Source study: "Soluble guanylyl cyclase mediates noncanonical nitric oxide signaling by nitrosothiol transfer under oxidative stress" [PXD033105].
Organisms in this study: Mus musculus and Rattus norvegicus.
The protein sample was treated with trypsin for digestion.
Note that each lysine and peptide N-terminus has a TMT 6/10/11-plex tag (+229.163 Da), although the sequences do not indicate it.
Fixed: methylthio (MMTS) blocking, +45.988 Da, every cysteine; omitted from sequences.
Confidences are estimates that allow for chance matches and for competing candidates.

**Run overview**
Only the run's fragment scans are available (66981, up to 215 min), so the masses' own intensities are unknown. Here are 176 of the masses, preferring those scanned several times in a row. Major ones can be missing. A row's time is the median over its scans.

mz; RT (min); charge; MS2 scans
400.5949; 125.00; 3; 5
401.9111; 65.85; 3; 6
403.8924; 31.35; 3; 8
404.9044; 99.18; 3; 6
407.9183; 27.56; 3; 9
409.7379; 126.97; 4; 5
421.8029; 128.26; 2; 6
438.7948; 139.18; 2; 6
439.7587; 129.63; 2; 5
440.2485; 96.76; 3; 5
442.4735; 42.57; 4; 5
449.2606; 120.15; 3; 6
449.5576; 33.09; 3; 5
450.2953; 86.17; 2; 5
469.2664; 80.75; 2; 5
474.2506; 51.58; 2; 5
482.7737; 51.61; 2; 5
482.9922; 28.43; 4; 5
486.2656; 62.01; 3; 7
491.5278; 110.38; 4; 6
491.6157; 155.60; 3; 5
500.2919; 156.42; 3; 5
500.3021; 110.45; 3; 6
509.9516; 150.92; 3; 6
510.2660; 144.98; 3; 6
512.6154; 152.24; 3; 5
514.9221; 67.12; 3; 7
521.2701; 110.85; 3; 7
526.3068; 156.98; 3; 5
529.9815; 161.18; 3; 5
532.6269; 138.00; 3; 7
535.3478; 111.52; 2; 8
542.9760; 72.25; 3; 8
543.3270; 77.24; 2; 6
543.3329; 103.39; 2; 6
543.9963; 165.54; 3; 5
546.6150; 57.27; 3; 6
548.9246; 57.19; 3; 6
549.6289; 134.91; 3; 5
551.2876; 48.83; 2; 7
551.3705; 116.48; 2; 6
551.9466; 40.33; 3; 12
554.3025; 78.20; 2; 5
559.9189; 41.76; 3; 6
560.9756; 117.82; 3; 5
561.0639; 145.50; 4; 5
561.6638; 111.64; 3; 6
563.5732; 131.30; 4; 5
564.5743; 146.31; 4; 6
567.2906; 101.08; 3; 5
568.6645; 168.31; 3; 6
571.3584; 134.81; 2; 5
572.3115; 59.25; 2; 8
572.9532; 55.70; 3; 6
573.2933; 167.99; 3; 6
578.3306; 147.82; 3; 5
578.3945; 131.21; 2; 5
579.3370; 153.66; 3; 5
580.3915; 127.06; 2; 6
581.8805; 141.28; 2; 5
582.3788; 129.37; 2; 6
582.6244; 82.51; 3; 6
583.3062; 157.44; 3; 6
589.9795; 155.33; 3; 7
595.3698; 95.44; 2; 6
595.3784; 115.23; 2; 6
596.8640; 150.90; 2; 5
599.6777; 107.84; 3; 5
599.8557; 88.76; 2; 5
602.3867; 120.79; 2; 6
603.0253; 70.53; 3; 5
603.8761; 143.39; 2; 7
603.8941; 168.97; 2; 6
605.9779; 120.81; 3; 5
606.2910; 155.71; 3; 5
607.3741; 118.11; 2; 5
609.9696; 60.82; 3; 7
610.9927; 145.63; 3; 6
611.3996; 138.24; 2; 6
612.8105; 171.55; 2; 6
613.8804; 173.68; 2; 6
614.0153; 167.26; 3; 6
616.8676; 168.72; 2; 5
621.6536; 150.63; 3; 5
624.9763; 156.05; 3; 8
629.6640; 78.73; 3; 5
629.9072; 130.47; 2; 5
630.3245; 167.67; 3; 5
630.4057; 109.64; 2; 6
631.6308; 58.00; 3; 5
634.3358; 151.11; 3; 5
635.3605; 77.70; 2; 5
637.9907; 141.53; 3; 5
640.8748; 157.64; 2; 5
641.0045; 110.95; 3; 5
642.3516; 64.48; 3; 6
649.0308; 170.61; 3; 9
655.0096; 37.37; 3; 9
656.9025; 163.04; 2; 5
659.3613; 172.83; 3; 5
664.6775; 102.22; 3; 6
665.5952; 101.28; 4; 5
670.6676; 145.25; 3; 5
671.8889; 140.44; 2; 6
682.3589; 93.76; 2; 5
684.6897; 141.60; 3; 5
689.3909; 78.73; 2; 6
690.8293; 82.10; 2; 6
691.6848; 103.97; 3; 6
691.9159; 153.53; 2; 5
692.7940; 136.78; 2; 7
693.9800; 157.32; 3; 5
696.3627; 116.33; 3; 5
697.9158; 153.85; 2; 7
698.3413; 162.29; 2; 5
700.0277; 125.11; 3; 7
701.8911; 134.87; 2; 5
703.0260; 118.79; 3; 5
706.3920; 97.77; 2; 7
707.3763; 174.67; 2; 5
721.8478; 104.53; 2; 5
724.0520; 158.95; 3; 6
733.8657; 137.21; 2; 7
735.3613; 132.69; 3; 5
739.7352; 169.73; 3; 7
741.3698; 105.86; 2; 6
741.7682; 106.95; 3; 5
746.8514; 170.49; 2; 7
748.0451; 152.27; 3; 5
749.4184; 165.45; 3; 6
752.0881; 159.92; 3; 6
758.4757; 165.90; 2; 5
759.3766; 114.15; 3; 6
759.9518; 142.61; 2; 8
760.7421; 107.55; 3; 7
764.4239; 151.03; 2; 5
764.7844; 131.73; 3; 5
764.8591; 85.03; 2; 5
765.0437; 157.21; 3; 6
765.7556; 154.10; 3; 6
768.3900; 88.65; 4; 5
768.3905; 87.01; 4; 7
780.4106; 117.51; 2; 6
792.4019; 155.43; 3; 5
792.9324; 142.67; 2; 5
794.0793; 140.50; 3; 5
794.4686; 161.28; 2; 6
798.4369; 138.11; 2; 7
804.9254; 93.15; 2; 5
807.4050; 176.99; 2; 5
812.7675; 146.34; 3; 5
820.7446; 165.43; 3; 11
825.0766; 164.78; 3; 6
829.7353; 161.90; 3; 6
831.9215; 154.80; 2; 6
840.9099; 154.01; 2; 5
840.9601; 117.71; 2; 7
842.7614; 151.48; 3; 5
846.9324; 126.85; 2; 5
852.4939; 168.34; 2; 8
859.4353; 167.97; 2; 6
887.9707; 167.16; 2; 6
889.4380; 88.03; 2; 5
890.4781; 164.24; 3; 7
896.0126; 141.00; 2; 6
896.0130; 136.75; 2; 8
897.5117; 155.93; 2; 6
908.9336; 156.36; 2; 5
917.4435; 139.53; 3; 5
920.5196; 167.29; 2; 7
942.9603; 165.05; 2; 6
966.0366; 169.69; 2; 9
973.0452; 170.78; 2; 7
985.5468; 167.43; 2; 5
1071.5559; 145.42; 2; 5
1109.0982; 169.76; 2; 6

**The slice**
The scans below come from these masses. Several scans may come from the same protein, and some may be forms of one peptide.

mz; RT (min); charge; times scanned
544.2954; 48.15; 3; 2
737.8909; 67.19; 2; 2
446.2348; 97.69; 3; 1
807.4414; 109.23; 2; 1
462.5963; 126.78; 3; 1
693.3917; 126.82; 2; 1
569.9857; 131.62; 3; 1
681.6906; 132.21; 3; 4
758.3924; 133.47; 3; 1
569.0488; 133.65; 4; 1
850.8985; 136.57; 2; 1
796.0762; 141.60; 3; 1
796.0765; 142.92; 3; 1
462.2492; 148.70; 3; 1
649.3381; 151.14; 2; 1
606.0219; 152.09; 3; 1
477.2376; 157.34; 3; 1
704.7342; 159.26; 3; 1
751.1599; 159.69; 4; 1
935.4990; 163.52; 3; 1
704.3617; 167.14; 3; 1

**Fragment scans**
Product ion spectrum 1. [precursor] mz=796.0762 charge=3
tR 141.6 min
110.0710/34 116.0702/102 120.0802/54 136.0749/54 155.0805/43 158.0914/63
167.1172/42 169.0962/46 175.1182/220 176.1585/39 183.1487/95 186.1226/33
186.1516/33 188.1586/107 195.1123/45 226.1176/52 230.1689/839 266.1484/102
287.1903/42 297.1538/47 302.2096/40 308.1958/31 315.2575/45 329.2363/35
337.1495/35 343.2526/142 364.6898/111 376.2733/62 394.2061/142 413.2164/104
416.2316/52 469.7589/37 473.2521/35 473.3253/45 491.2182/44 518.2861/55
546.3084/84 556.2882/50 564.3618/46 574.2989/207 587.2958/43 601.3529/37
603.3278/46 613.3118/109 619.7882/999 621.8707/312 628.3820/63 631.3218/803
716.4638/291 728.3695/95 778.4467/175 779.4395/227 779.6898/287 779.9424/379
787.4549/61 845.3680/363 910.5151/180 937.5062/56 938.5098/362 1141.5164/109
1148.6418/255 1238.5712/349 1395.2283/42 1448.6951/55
Peak labels:
int GP: 155.0805
y1-NH3: 158.0914
int PP-CO: 167.1172
int PA: 169.0962
y1: 175.1182
int PP: 195.1123
int QP: 226.1176
whole tag: 230.1689
int PPA: 266.1484
b1: 287.1903
int PAQ: 297.1538
int PPL: 308.1958
y7-H2O++: 337.1495
int PPAQ: 394.2061
b2: 416.2316
b3: 473.2521
y5: 491.2182
a4: 546.3084
b4-H2O: 556.2882
b4: 574.2989
a5: 603.3278
b5-H2O: 613.3118
y13++: 619.7882
b5: 631.3218
b6: 728.3695
y9: 845.3680
a8: 910.5151
b8: 938.5098
y12: 1141.5164
b10: 1148.6418
y13: 1238.5712
y15: 1448.6951
Leading candidate: GEGTGPPLPLPPAQPGAESGGDR
Confidence: 0.99

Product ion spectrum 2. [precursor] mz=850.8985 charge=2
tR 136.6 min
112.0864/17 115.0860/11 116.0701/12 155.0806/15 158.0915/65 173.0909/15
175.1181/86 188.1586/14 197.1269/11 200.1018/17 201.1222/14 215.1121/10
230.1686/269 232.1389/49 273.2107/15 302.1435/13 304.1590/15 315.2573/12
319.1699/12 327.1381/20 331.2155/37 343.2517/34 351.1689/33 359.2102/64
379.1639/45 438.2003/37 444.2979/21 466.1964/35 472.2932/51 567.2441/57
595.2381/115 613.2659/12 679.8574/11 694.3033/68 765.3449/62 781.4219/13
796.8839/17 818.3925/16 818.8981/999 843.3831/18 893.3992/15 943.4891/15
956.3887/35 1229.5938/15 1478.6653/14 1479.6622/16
Peak labels:
R-NH3 immonium: 112.0864
y1-NH3: 158.0915
y1: 175.1181
y2-NH3: 215.1121
whole tag: 230.1686
y2: 232.1389
y3-NH3: 302.1435
y3: 319.1699
a1: 351.1689
b1: 379.1639
a2: 438.2003
b2: 466.1964
a3: 567.2441
b3: 595.2381
b4: 694.3033
b5: 765.3449
prec-CH4SO++: 818.8981
b6: 893.3992
y10-CH4SO: 943.4891
Leading candidate: CSEVAQLTAGM(+15.99)SGR
Confidence: 0.99

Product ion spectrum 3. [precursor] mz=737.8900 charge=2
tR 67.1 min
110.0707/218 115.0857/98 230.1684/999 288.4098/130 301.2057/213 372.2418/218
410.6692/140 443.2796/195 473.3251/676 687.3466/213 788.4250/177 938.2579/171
Peak labels:
whole tag: 230.1684
b1: 301.2057
b2: 372.2418
b3: 443.2796
y2: 473.3251
b5: 687.3466
y5: 788.4250
Leading candidate: AAAEDGEEPK
Confidence: 0.99

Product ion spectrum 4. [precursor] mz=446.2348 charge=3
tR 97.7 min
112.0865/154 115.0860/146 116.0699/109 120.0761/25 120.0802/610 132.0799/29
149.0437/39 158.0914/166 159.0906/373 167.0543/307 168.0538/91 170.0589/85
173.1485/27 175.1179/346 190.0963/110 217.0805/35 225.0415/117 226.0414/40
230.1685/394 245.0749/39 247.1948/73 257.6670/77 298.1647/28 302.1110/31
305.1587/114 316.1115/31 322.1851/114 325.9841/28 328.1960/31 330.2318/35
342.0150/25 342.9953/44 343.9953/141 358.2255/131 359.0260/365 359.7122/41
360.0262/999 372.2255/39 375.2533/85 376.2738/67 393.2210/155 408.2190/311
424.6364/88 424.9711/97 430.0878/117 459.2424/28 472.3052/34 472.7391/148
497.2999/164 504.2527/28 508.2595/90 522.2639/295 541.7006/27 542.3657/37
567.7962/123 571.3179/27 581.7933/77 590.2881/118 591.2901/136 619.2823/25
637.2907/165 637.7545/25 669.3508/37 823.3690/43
Peak labels:
R-NH3 immonium: 112.0865
F immonium: 120.0802
y1-NH3: 158.0914
W immonium: 159.0906
y1: 175.1179
int DE-CO: 217.0805
whole tag: 230.1685
int DE: 245.0749
b2++: 257.6670
int WD: 302.1110
y2-NH3: 305.1587
int DEA: 316.1115
y2: 322.1851
a1: 330.2318
b1: 358.2255
y3: 393.2210
b4++: 408.2190
b5++: 472.7391
b2-NH3: 497.2999
y4-H2O: 504.2527
b6++: 508.2595
y4: 522.2639
b7++: 581.7933
y5-H2O: 619.2823
y5: 637.2907
y6: 823.3690
Leading candidate: QRWDEAFR
Confidence: 0.99

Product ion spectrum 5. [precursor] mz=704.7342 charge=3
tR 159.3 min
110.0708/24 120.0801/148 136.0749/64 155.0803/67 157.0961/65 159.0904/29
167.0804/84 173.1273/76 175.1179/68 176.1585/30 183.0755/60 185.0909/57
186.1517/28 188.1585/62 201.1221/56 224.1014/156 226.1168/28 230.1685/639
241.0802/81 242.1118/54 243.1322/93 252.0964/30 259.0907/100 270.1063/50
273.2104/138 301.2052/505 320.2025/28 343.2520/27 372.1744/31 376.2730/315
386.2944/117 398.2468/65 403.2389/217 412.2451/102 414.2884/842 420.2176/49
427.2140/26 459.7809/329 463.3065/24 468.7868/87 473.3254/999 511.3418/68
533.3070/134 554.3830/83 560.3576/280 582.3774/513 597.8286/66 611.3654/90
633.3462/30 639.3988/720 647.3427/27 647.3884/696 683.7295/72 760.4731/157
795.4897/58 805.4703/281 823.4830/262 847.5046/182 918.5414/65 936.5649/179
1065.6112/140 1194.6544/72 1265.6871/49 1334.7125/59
Peak labels:
int GP: 155.0803
int PS-CO: 157.0961
int PS-H2O: 167.0804
int SL-CO: 173.1273
int PS: 185.0909
int SL: 201.1221
int GPS-H2O: 224.1014
int PAG: 226.1168
whole tag: 230.1685
int EE-H2O: 241.0802
int GPS: 242.1118
int LE: 243.1322
int EE: 259.0907
a1: 273.2104
b1: 301.2052
int LEE: 372.1744
y1: 376.2730
a2: 386.2944
b2: 414.2884
int PSLE: 427.2140
y2: 473.3254
b3: 511.3418
a4: 554.3830
y3: 560.3576
b4: 582.3774
b5: 639.3988
y4: 647.3884
y5: 760.4731
a7: 795.4897
b7-H2O: 805.4703
b7: 823.4830
y6: 847.5046
y7: 918.5414
b8: 936.5649
b9: 1065.6112
b10: 1194.6544
b11: 1265.6871
b12-H2O: 1334.7125
Leading candidate: ALPAGPSLEEASLSSPK
Confidence: 0.99

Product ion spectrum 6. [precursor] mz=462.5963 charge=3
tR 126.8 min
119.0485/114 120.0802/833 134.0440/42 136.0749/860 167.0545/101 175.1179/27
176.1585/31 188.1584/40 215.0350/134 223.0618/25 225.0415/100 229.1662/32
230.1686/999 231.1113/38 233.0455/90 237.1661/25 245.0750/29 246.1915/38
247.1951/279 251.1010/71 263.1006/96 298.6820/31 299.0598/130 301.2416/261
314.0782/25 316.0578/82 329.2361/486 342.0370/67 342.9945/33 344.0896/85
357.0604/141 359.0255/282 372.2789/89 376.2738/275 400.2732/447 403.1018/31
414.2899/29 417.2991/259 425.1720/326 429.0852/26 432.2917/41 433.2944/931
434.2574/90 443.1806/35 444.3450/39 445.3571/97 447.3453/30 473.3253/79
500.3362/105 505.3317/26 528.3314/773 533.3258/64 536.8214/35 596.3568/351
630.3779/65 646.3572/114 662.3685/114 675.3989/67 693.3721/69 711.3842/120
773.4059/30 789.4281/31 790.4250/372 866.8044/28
Peak labels:
F immonium: 120.0802
Y immonium: 136.0749
whole tag: 230.1686
int FD: 263.1006
y3++: 298.6820
a1: 301.2416
b1: 329.2361
a2: 372.2789
y1: 376.2738
b2: 400.2732
y2: 433.2944
a3: 500.3362
b3: 528.3314
y3: 596.3568
b4: 675.3989
y4-H2O: 693.3721
y4: 711.3842
b5-NH3: 773.4059
b5: 790.4250
Leading candidate: VAQFDYGK
Confidence: 0.99

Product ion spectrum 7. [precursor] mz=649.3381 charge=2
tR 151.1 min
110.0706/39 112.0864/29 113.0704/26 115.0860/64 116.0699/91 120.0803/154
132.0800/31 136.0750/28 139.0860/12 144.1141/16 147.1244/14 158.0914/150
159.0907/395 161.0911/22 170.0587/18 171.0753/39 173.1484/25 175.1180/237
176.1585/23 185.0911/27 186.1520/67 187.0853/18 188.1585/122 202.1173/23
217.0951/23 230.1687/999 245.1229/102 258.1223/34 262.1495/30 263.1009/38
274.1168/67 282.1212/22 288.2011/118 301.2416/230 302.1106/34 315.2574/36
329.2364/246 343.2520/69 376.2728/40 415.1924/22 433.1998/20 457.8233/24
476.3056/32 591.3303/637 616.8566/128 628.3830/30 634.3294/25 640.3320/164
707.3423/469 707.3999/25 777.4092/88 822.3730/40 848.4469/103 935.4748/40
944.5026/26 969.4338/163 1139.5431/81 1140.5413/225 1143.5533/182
Peak labels:
R-NH3 immonium: 112.0864
F immonium: 120.0803
y1-NH3: 158.0914
W immonium: 159.0907
y1: 175.1180
whole tag: 230.1687
y2-NH3: 245.1229
int WA: 258.1223
y2: 262.1495
int FD: 263.1009
int DW-CO: 274.1168
a1: 301.2416
int DW: 302.1106
b1: 329.2364
y4-NH3: 433.1998
b2: 476.3056
b3: 591.3303
prec-H2O++: 640.3320
y6: 707.3423
b4: 777.4092
y7: 822.3730
b5: 848.4469
b6: 935.4748
y8: 969.4338
Leading candidate: VFDWASTSR
Confidence: 0.99

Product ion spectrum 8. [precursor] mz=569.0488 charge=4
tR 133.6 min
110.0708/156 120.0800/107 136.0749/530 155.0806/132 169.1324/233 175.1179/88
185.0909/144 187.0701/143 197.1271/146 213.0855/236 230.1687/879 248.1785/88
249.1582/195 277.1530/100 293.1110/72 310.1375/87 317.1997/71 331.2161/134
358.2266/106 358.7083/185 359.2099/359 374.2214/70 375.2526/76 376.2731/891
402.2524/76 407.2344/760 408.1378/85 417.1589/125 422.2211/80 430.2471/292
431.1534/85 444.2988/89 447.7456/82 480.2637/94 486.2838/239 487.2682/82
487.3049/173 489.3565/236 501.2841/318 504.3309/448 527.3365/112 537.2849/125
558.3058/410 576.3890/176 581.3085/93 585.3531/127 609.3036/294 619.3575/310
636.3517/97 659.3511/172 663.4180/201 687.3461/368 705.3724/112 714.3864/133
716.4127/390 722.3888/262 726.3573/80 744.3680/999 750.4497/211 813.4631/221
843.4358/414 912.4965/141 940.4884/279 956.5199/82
Peak labels:
Y immonium: 136.0749
int GP: 155.0806
int PV-CO: 169.1324
int DP-CO: 185.0909
int GE: 187.0701
int PV: 197.1271
int DP: 213.0855
whole tag: 230.1687
int LY-CO: 249.1582
int LY: 277.1530
int YE: 293.1110
int DPP: 310.1375
a1: 331.2161
y4++: 358.7083
b1: 359.2099
y1: 376.2731
a2: 402.2524
y5++: 407.2344
int YED: 408.1378
b2: 430.2471
y2-NH3: 487.3049
b3: 501.2841
y2: 504.3309
b4: 558.3058
y3: 619.3575
a5: 659.3511
b5: 687.3461
y4: 716.4127
b6-H2O: 726.3573
b6: 744.3680
y5: 813.4631
a8: 912.4965
b8: 940.4884
Leading candidate: EAAGEGPVLYEDPPDQK
Confidence: 0.90

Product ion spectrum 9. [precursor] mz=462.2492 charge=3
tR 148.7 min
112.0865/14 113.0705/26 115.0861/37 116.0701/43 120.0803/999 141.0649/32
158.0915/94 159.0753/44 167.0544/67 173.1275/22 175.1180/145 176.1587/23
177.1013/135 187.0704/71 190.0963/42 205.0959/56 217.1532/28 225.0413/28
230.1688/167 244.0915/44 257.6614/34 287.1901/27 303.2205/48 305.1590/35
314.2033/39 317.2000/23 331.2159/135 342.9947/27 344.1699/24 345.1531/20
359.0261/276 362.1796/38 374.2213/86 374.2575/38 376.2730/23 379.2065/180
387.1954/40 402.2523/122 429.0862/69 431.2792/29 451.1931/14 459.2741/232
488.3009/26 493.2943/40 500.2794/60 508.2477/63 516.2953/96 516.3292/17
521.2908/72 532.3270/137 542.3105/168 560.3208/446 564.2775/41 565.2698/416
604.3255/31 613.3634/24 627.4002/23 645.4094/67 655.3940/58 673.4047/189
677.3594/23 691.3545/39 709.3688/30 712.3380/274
Peak labels:
R-NH3 immonium: 112.0865
F immonium: 120.0803
int GT-H2O: 141.0649
y1-NH3: 158.0915
int GT: 159.0753
y1: 175.1180
int FG-CO: 177.1013
int GE: 187.0704
int FG: 205.0959
whole tag: 230.1688
int GEG: 244.0915
a1: 303.2205
y2-NH3: 305.1590
b1: 331.2159
y3-NH3: 362.1796
a2: 374.2575
y3: 379.2065
b2: 402.2523
a3: 431.2792
b3: 459.2741
y4: 508.2477
a4: 532.3270
b4-H2O: 542.3105
b4: 560.3208
y5: 565.2698
a5: 645.4094
b5-H2O: 655.3940
b5: 673.4047
y6: 712.3380
Leading candidate: TAGTLFGEGFR
Confidence: 0.99

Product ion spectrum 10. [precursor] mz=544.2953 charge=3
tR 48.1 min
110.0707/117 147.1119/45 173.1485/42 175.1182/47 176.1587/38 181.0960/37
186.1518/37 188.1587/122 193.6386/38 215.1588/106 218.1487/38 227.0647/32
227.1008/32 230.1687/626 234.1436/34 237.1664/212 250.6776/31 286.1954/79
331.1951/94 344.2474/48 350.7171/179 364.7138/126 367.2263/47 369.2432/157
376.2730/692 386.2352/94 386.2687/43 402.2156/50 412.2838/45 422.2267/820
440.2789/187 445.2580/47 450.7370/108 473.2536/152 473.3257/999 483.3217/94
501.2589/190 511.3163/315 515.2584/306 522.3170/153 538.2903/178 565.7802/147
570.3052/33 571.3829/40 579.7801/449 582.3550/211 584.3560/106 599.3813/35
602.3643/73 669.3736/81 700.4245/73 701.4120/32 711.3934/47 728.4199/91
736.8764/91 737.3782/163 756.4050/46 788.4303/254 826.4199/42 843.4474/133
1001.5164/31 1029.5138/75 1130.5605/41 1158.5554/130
Against scan 3, this peptide measures about 156.10 Da heavier. Shared peaks include that scan's y2 and y5. Shifted by that mass: scan 3's b3 to 599.3813 (b4 here), b5 to 843.4474 (b6 here).
Peak labels:
b1++: 193.6386
int EP: 227.1008
whole tag: 230.1687
y2++: 237.1664
b5++: 364.7138
y1: 376.2730
b1: 386.2687
b6++: 422.2267
b2-NH3: 440.2789
b7++: 450.7370
y2: 473.3257
b3-NH3: 511.3163
b8++: 515.2584
prec-H2O+++: 538.2903
a4: 571.3829
b9++: 579.7801
b4-NH3: 582.3550
y3-H2O: 584.3560
b4: 599.3813
y3: 602.3643
a5: 700.4245
b5-NH3: 711.3934
b5: 728.4199
y5: 788.4303
b6-NH3: 826.4199
b6: 843.4474
a8: 1001.5164
b8: 1029.5138
a9: 1130.5605
b9: 1158.5554
Leading candidate: RAAAEDGEEPK
Confidence: 0.99

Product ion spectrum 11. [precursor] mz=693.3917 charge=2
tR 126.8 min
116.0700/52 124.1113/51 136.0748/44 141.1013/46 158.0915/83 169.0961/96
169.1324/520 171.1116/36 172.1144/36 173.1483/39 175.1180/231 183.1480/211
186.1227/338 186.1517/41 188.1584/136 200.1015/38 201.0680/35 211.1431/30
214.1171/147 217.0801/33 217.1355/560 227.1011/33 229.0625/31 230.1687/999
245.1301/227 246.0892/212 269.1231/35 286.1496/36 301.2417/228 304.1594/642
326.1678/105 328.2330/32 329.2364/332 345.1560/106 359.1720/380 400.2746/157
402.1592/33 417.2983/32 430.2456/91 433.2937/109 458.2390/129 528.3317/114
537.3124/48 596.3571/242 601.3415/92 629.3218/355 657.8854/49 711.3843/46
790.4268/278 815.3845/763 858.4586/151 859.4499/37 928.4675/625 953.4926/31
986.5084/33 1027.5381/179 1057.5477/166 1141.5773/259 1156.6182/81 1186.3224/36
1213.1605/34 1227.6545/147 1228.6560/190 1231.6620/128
Same neutral mass as scan 6, at another charge and at about the same time. Recurring here: that scan's b1, b2, b3, b5, y2, y3 and y4.
Peak labels:
Y immonium: 136.0748
whole tag: 230.1687
a1: 301.2417
b1: 329.2364
b2: 400.2746
y2: 433.2937
b3: 528.3317
y3: 596.3571
y4: 711.3843
b5: 790.4268
y5: 858.4586
b6: 953.4926
y6: 986.5084
y7: 1057.5477
Leading candidate: VAQFDYGK
Confidence: 0.99

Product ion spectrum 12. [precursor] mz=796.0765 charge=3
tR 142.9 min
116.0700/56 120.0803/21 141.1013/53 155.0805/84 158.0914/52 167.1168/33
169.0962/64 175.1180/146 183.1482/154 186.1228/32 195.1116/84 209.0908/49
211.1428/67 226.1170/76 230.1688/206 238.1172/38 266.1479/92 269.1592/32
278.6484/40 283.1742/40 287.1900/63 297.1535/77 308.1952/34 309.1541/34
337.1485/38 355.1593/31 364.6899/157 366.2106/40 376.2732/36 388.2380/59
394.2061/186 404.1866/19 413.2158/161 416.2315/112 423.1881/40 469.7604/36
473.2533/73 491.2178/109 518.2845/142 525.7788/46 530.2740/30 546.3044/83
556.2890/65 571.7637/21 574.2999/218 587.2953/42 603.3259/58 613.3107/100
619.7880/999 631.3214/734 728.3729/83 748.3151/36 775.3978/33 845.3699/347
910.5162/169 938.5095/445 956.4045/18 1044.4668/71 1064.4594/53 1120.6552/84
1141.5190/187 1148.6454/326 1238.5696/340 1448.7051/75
Same precursor as scan 1. The peaks in common include scan 1's b10, y1, y5, y9, y12, y13, y13++ and y15.
Peak labels:
int PA-CO: 141.1013
int GP: 155.0805
y1-NH3: 158.0914
int PP-CO: 167.1168
int PA: 169.0962
y1: 175.1180
int PL-CO: 183.1482
int PP: 195.1116
int PL: 211.1428
int QP: 226.1170
whole tag: 230.1688
int PPA: 266.1479
b1: 287.1900
int PAQ: 297.1535
int PPL: 308.1952
y7-H2O++: 337.1485
int PGAE: 355.1593
a2: 388.2380
int PPAQ: 394.2061
y4: 404.1866
b2: 416.2315
y9++: 423.1881
b3: 473.2533
y5: 491.2178
a4: 546.3044
b4-H2O: 556.2890
b4: 574.2999
a5: 603.3259
b5-H2O: 613.3107
y13++: 619.7880
b5: 631.3214
b6: 728.3729
y8: 748.3151
y9: 845.3699
a8: 910.5162
b8: 938.5095
y10-NH3: 956.4045
y11: 1044.4668
a10: 1120.6552
y12: 1141.5190
b10: 1148.6454
y13: 1238.5696
y15: 1448.7051
Leading candidate: GEGTGPPLPLPPAQPGAESGGDR
Confidence: 0.99

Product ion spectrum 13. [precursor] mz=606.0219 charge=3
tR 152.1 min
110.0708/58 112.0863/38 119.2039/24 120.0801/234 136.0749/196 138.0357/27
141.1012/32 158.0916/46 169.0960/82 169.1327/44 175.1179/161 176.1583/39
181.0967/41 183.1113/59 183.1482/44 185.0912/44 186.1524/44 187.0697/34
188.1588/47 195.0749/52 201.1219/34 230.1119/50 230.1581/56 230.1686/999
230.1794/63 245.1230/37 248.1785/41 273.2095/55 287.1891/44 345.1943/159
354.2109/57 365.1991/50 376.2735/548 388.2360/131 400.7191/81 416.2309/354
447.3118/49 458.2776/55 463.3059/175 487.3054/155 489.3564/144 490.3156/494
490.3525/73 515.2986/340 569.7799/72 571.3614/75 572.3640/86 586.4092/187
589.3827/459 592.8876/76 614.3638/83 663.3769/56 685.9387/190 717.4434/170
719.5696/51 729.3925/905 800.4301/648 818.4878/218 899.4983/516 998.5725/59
Peak labels:
int VT-H2O: 183.1113
int DA: 187.0697
int VT: 201.1219
int TQ: 230.1119
whole tag: 230.1686
b1: 287.1891
y1: 376.2735
a2: 388.2360
b2: 416.2309
a3: 487.3054
y2: 490.3156
b3: 515.2986
y3: 589.3827
b4: 614.3638
y4: 717.4434
b5: 729.3925
b6: 800.4301
y5: 818.4878
b7: 899.4983
b8: 998.5725
Leading candidate: GEVVDAVVTQVNK
Confidence: 0.99

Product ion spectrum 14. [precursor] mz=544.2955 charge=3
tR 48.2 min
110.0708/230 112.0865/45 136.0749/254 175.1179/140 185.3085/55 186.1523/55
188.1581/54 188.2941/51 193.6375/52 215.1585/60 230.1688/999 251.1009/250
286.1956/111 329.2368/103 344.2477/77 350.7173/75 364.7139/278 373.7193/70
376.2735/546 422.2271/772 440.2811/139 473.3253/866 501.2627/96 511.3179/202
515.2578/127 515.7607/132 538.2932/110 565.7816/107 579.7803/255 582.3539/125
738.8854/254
The same precursor as scan 10 and at about the same time. Shared peaks include scan 10's b1++, b5++, b6++, b8++, b9++, y1 and y2.
Peak labels:
R-NH3 immonium: 112.0865
b1++: 193.6375
whole tag: 230.1688
b5++: 364.7139
y1: 376.2735
b6++: 422.2271
b2-NH3: 440.2811
y2: 473.3253
b3-NH3: 511.3179
b8++: 515.2578
b8++ iso1: 515.7607
prec-H2O+++: 538.2932
b9++: 579.7803
b4-NH3: 582.3539
Leading candidate: RAAAEDGEEPK
Confidence: 0.99

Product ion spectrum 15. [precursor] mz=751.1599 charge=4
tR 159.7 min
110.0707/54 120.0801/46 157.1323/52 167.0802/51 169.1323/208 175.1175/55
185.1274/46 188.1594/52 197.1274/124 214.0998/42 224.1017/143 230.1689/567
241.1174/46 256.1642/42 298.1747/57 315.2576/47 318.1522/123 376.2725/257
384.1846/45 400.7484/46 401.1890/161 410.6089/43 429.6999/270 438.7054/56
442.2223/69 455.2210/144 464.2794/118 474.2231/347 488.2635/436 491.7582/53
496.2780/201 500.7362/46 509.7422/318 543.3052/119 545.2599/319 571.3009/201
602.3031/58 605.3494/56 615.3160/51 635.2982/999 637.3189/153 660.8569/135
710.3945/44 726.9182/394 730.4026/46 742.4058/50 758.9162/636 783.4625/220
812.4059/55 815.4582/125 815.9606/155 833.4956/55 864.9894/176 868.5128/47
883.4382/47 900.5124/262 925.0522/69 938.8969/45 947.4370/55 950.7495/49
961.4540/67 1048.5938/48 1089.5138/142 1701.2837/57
Peak labels:
whole tag: 230.1689
int AAI: 256.1642
int PVT: 298.1747
y1: 376.2725
int PSGAA: 384.1846
int PSGAAA: 455.2210
y6-CH4SO++: 464.2794
b3: 488.2635
y6++: 496.2780
b4-CH4SO: 571.3009
b4: 635.2982
y9++: 660.8569
y10++: 710.3945
y11-CH4SO++: 726.9182
y11++: 758.9162
y12-CH4SO++: 783.4625
b7-CH4SO: 812.4059
y12++: 815.4582
y12++ iso1: 815.9606
y13++: 864.9894
y14-CH4SO++: 868.5128
b8-CH4SO: 883.4382
y14++: 900.5124
b8: 947.4370
b10: 1089.5138
Leading candidate: NSGM(+15.99)PSGAAAIAVLPVTLDTPM(+15.99)NRK
Confidence: 0.99

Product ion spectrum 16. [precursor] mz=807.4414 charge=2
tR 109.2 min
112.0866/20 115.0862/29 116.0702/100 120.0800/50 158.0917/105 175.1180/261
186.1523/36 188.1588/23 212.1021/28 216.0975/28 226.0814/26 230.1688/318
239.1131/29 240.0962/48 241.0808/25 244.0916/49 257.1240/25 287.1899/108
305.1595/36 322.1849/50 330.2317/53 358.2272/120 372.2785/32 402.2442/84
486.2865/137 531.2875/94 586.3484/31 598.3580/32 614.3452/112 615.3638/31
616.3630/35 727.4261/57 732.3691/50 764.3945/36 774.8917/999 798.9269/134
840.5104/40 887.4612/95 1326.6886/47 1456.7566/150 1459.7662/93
Peak labels:
R-NH3 immonium: 112.0866
y1-NH3: 158.0917
y1: 175.1180
whole tag: 230.1688
a1: 330.2317
b1: 358.2272
y3: 402.2442
b2: 486.2865
y4: 531.2875
a3: 586.3484
b3: 614.3452
b4: 727.4261
prec-NH3++: 798.9269
b5: 840.5104
y7: 887.4612
b9: 1326.6886
Leading candidate: QQQLLNEENLR
Confidence: 0.99

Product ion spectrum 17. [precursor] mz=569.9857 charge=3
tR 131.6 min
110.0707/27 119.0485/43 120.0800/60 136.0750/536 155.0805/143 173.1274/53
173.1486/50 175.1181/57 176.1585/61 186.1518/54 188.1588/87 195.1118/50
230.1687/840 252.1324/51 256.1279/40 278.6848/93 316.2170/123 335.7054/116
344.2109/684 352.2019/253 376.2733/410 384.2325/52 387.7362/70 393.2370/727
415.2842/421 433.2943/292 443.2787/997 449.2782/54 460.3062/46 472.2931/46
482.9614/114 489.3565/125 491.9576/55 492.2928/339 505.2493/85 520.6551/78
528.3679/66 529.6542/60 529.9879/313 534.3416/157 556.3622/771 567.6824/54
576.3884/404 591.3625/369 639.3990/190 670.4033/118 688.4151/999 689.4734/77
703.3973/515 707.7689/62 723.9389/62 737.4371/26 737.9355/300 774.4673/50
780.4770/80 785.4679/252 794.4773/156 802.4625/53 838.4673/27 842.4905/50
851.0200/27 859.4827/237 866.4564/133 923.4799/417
Peak labels:
Y immonium: 136.0750
int GP: 155.0805
int PP: 195.1118
whole tag: 230.1687
int GPP: 252.1324
int PGT: 256.1279
a1: 316.2170
y5-H2O++: 335.7054
b1: 344.2109
y1: 376.2733
y6-H2O++: 384.2325
y6++: 393.2370
a2: 415.2842
y2: 433.2943
b2: 443.2787
a3: 528.3679
y3: 534.3416
b3: 556.3622
y4: 591.3625
b4-CH4SO: 639.3990
y5-H2O: 670.4033
y5: 688.4151
b4: 703.3973
y6: 785.4679
b5-CH4SO: 802.4625
a5: 838.4673
y7: 842.4905
b6-CH4SO: 859.4827
b5: 866.4564
b6: 923.4799
Leading candidate: NVLM(+15.99)YGPPGTGK
Confidence: 0.99

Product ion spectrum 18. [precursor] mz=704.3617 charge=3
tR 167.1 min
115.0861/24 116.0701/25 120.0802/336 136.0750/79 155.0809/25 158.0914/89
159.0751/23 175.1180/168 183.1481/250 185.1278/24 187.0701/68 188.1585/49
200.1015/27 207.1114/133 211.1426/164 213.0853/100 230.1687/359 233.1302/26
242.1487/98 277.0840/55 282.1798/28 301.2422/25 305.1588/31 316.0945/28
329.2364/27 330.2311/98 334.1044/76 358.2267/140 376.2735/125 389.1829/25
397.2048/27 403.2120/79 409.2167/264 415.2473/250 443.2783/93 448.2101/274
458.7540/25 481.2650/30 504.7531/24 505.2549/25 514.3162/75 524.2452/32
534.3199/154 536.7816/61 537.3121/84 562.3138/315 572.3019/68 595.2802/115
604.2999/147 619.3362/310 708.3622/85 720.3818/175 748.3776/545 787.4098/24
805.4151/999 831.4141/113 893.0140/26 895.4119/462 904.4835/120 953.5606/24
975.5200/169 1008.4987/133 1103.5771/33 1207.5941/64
Peak labels:
F immonium: 120.0802
y1-NH3: 158.0914
int GE-CO: 159.0751
y1: 175.1180
int PL-CO: 183.1481
int LA: 185.1278
int GE: 187.0701
int QA: 200.1015
int PL: 211.1426
whole tag: 230.1687
int LQ: 242.1487
int EM(+15.99): 277.0840
int PLA: 282.1798
y2-NH3: 305.1588
int GEM(+15.99)-H2O: 316.0945
a1: 330.2311
int GEM(+15.99): 334.1044
b1: 358.2267
int M(+15.99)LQ: 389.1829
int PLAD: 397.2048
y7++: 403.2120
y3: 409.2167
b2: 415.2473
y4: 524.2452
a3: 534.3199
b3: 562.3138
y5: 595.2802
b4: 619.3362
y6: 708.3622
a5: 720.3818
b5: 748.3776
y7-H2O: 787.4098
y7: 805.4151
b6-CH4SO: 831.4141
b6: 895.4119
y8: 904.4835
y9: 975.5200
b7: 1008.4987
y10: 1103.5771
b9: 1207.5941
Leading candidate: QGFGEM(+15.99)LQAVPLADSFR
Confidence: 0.99

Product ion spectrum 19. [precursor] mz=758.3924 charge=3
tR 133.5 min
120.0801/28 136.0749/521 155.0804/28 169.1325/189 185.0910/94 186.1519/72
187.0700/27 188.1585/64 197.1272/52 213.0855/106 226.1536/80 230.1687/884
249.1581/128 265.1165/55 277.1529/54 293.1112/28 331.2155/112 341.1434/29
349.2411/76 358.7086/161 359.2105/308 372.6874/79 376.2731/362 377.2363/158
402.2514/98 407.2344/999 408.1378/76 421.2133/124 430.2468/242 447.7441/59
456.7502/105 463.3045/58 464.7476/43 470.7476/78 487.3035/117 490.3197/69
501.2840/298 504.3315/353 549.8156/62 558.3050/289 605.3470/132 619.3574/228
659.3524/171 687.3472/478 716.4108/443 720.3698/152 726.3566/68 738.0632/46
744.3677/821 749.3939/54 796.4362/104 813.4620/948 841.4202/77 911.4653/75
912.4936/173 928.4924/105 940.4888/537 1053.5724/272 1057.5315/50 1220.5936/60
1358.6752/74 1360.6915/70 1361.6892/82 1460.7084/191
The same neutral mass as scan 8, at another charge and at about the same time. Shared peaks include that scan's b8, y1, y2, y3, y4, y4++, y5 and y5++.
Peak labels:
Y immonium: 136.0749
int GP: 155.0804
int PV-CO: 169.1325
int DP-CO: 185.0910
int GE: 187.0700
int PV: 197.1272
int DP: 213.0855
whole tag: 230.1687
int LY-CO: 249.1581
int YE-CO: 265.1165
int LY: 277.1529
int YE: 293.1112
a1: 331.2155
int PDQ: 341.1434
y4++: 358.7086
b1: 359.2105
y1: 376.2731
a2: 402.2514
y5++: 407.2344
int YED: 408.1378
b2: 430.2468
y6++: 464.7476
y2-NH3: 487.3035
b3: 501.2840
y2: 504.3315
b4: 558.3050
y3: 619.3574
a5: 659.3524
b5: 687.3472
y4: 716.4108
b6-H2O: 726.3566
b6: 744.3677
y5-NH3: 796.4362
y5: 813.4620
b7: 841.4202
y6-NH3: 911.4653
a8: 912.4936
y6: 928.4924
b8: 940.4888
b9: 1053.5724
y7: 1057.5315
y8: 1220.5936
b12: 1460.7084
Leading candidate: EAAGEGPVLYEDPPDQK
Confidence: 0.99

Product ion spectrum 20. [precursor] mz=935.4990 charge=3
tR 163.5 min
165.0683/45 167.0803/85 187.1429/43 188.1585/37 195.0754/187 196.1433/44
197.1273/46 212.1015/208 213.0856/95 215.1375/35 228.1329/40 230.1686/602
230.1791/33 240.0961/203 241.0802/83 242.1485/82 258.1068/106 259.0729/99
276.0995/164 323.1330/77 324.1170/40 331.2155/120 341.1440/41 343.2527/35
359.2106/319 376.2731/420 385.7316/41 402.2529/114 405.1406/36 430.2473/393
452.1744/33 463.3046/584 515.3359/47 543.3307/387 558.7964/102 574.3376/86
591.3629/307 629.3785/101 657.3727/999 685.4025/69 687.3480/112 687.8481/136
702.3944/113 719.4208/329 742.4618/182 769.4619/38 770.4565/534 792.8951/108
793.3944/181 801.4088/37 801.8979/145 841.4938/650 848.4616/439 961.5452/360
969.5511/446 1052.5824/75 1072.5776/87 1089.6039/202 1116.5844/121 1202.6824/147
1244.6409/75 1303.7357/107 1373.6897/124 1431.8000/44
Peak labels:
int TL-CO: 187.1429
int TL-H2O: 197.1273
int TL: 215.1375
int LN: 228.1329
whole tag: 230.1686
int QE-H2O: 240.0961
int LQ: 242.1485
int QE: 258.1068
int QM(+15.99): 276.0995
a1: 331.2155
b1: 359.2106
y1: 376.2731
a2: 402.2529
int M(+15.99)QE: 405.1406
b2: 430.2473
y2: 463.3046
a3: 515.3359
b3: 543.3307
y3-NH3: 574.3376
y3: 591.3629
a4: 629.3785
b4: 657.3727
y4-NH3: 702.3944
y4: 719.4208
a5: 742.4618
b5: 770.4565
b6: 841.4938
y5: 848.4616
y6: 961.5452
b7: 969.5511
b8-CH4SO: 1052.5824
y7-NH3: 1072.5776
y7: 1089.6039
b8: 1116.5844
y8: 1202.6824
b9: 1244.6409
y9: 1303.7357
b10: 1373.6897
y10: 1431.8000
Leading candidate: EALNLAQM(+15.99)QEQTLQLEQQSK
Confidence: 0.99

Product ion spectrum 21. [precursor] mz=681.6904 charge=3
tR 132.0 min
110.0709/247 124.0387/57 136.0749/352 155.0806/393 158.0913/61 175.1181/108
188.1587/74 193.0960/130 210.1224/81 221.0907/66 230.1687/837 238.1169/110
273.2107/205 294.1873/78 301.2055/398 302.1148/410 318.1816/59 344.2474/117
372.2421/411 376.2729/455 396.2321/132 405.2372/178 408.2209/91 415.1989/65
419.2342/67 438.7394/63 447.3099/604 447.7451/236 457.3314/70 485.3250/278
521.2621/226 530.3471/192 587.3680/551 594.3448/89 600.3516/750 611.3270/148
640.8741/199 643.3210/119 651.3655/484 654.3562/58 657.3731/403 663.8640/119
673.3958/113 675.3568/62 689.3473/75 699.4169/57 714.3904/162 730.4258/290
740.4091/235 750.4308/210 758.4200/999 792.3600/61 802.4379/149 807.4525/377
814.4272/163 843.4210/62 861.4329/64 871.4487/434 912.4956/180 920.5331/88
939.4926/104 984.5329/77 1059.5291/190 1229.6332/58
Peak labels:
Y immonium: 136.0749
int PG: 155.0806
int GY-CO: 193.0960
int GY: 221.0907
whole tag: 230.1687
a1: 273.2107
b1: 301.2055
int PGM(+15.99): 302.1148
a2: 344.2474
b2: 372.2421
y1: 376.2729
int PGM(+15.99)I: 415.1989
y2: 447.3099
a3: 457.3314
b3: 485.3250
y3-CH4SO: 530.3471
y4-CH4SO: 587.3680
y3: 594.3448
b4: 600.3516
y10-CH4SO++: 611.3270
y10++: 643.3210
y4: 651.3655
b5: 657.3731
a6: 730.4258
b6-H2O: 740.4091
y5-CH4SO: 750.4308
b6: 758.4200
y6-CH4SO: 807.4525
y5: 814.4272
y6: 871.4487
b8: 912.4956
y7-CH4SO: 920.5331
y7: 984.5329
b9: 1059.5291
b11: 1229.6332
Leading candidate: AALDGTPGM(+15.99)IGYGM(+15.99)AK
Confidence: 0.99

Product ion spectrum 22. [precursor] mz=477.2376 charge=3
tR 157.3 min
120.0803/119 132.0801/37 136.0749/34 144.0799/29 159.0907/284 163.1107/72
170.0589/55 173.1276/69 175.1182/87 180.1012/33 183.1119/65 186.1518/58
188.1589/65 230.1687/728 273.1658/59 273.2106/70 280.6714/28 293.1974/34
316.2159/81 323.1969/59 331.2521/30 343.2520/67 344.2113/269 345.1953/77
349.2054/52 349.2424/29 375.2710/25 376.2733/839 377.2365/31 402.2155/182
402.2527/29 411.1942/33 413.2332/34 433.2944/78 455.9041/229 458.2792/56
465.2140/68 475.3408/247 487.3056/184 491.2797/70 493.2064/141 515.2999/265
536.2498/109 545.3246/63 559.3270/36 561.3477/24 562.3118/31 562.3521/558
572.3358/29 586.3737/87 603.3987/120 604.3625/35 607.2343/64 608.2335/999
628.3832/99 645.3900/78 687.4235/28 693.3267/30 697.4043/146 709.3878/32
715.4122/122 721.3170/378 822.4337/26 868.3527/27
Peak labels:
W immonium: 159.0907
whole tag: 230.1687
y2-NH3++: 273.1658
a1: 316.2159
b1: 344.2113
y1: 376.2733
prec-CH4SO+++: 455.9041
a2: 465.2140
b2: 493.2064
y2-NH3: 545.3246
y2: 562.3521
b3: 608.2335
y3-CH4SO: 645.3900
a4: 693.3267
y3: 709.3878
b4: 721.3170
b5: 868.3527
Leading candidate: NCDLM(+15.99)WK
Confidence: 0.99

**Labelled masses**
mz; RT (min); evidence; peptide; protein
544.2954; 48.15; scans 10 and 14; RAAAEDGEEPK; Apex1
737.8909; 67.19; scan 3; AAAEDGEEPK; Apex1
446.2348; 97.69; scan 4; QRWDEAFR; Apex1
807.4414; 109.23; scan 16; QQQLLNEENLR; Atad3a
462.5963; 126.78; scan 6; VAQFDYGK; Atad3a
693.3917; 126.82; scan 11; VAQFDYGK; Atad3a
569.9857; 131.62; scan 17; NVLM(+15.99)YGPPGTGK; Atad3a
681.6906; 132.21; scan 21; AALDGTPGM(+15.99)IGYGM(+15.99)AK; Qdpr
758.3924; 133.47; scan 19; EAAGEGPVLYEDPPDQK; Apex1
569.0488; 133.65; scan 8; EAAGEGPVLYEDPPDQK; Apex1
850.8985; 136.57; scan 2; CSEVAQLTAGM(+15.99)SGR; Atad3a
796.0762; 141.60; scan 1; GEGTGPPLPLPPAQPGAESGGDR; Atad3a
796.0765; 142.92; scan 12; GEGTGPPLPLPPAQPGAESGGDR; Atad3a
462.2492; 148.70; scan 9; TAGTLFGEGFR; Atad3a
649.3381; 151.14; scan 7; VFDWASTSR; Atad3a
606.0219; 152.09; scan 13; GEVVDAVVTQVNK; Polr2g
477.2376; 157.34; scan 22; NCDLM(+15.99)WK; Qdpr
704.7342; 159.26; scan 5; ALPAGPSLEEASLSSPK; Heatr6
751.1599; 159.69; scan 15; NSGM(+15.99)PSGAAAIAVLPVTLDTPM(+15.99)NRK; Qdpr
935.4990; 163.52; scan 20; EALNLAQM(+15.99)QEQTLQLEQQSK; Atad3a
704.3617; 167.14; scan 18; QGFGEM(+15.99)LQAVPLADSFR; Apex1

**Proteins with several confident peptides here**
- Scans 1, 2, 6, 7, 9, 11, 12, 16, 17 and 20: 8 peptides of ATPase family AAA domain-containing protein 3A (Atad3a, Q3KRE0, Rattus norvegicus). These scans cover residues 12-34, 72-91, 146-156, 227-237, 346-357, 394-402, 505-512 and 514-527 of its 591 residues.
- Scans 3, 4, 8, 10, 14, 18 and 19: 5 peptides of DNA repair nuclease/redox regulator APEX1 (Apex1, P43138, Rattus norvegicus). These scans cover residues 7-17, 35-51, 185-192 and 237-253 of its 317 residues.
- Scans 15, 21 and 22: 3 peptides of Dihydropteridine reductase (Qdpr, P11348, Rattus norvegicus). These scans cover residues 100-106, 136-151 and 165-189 of its 241 residues.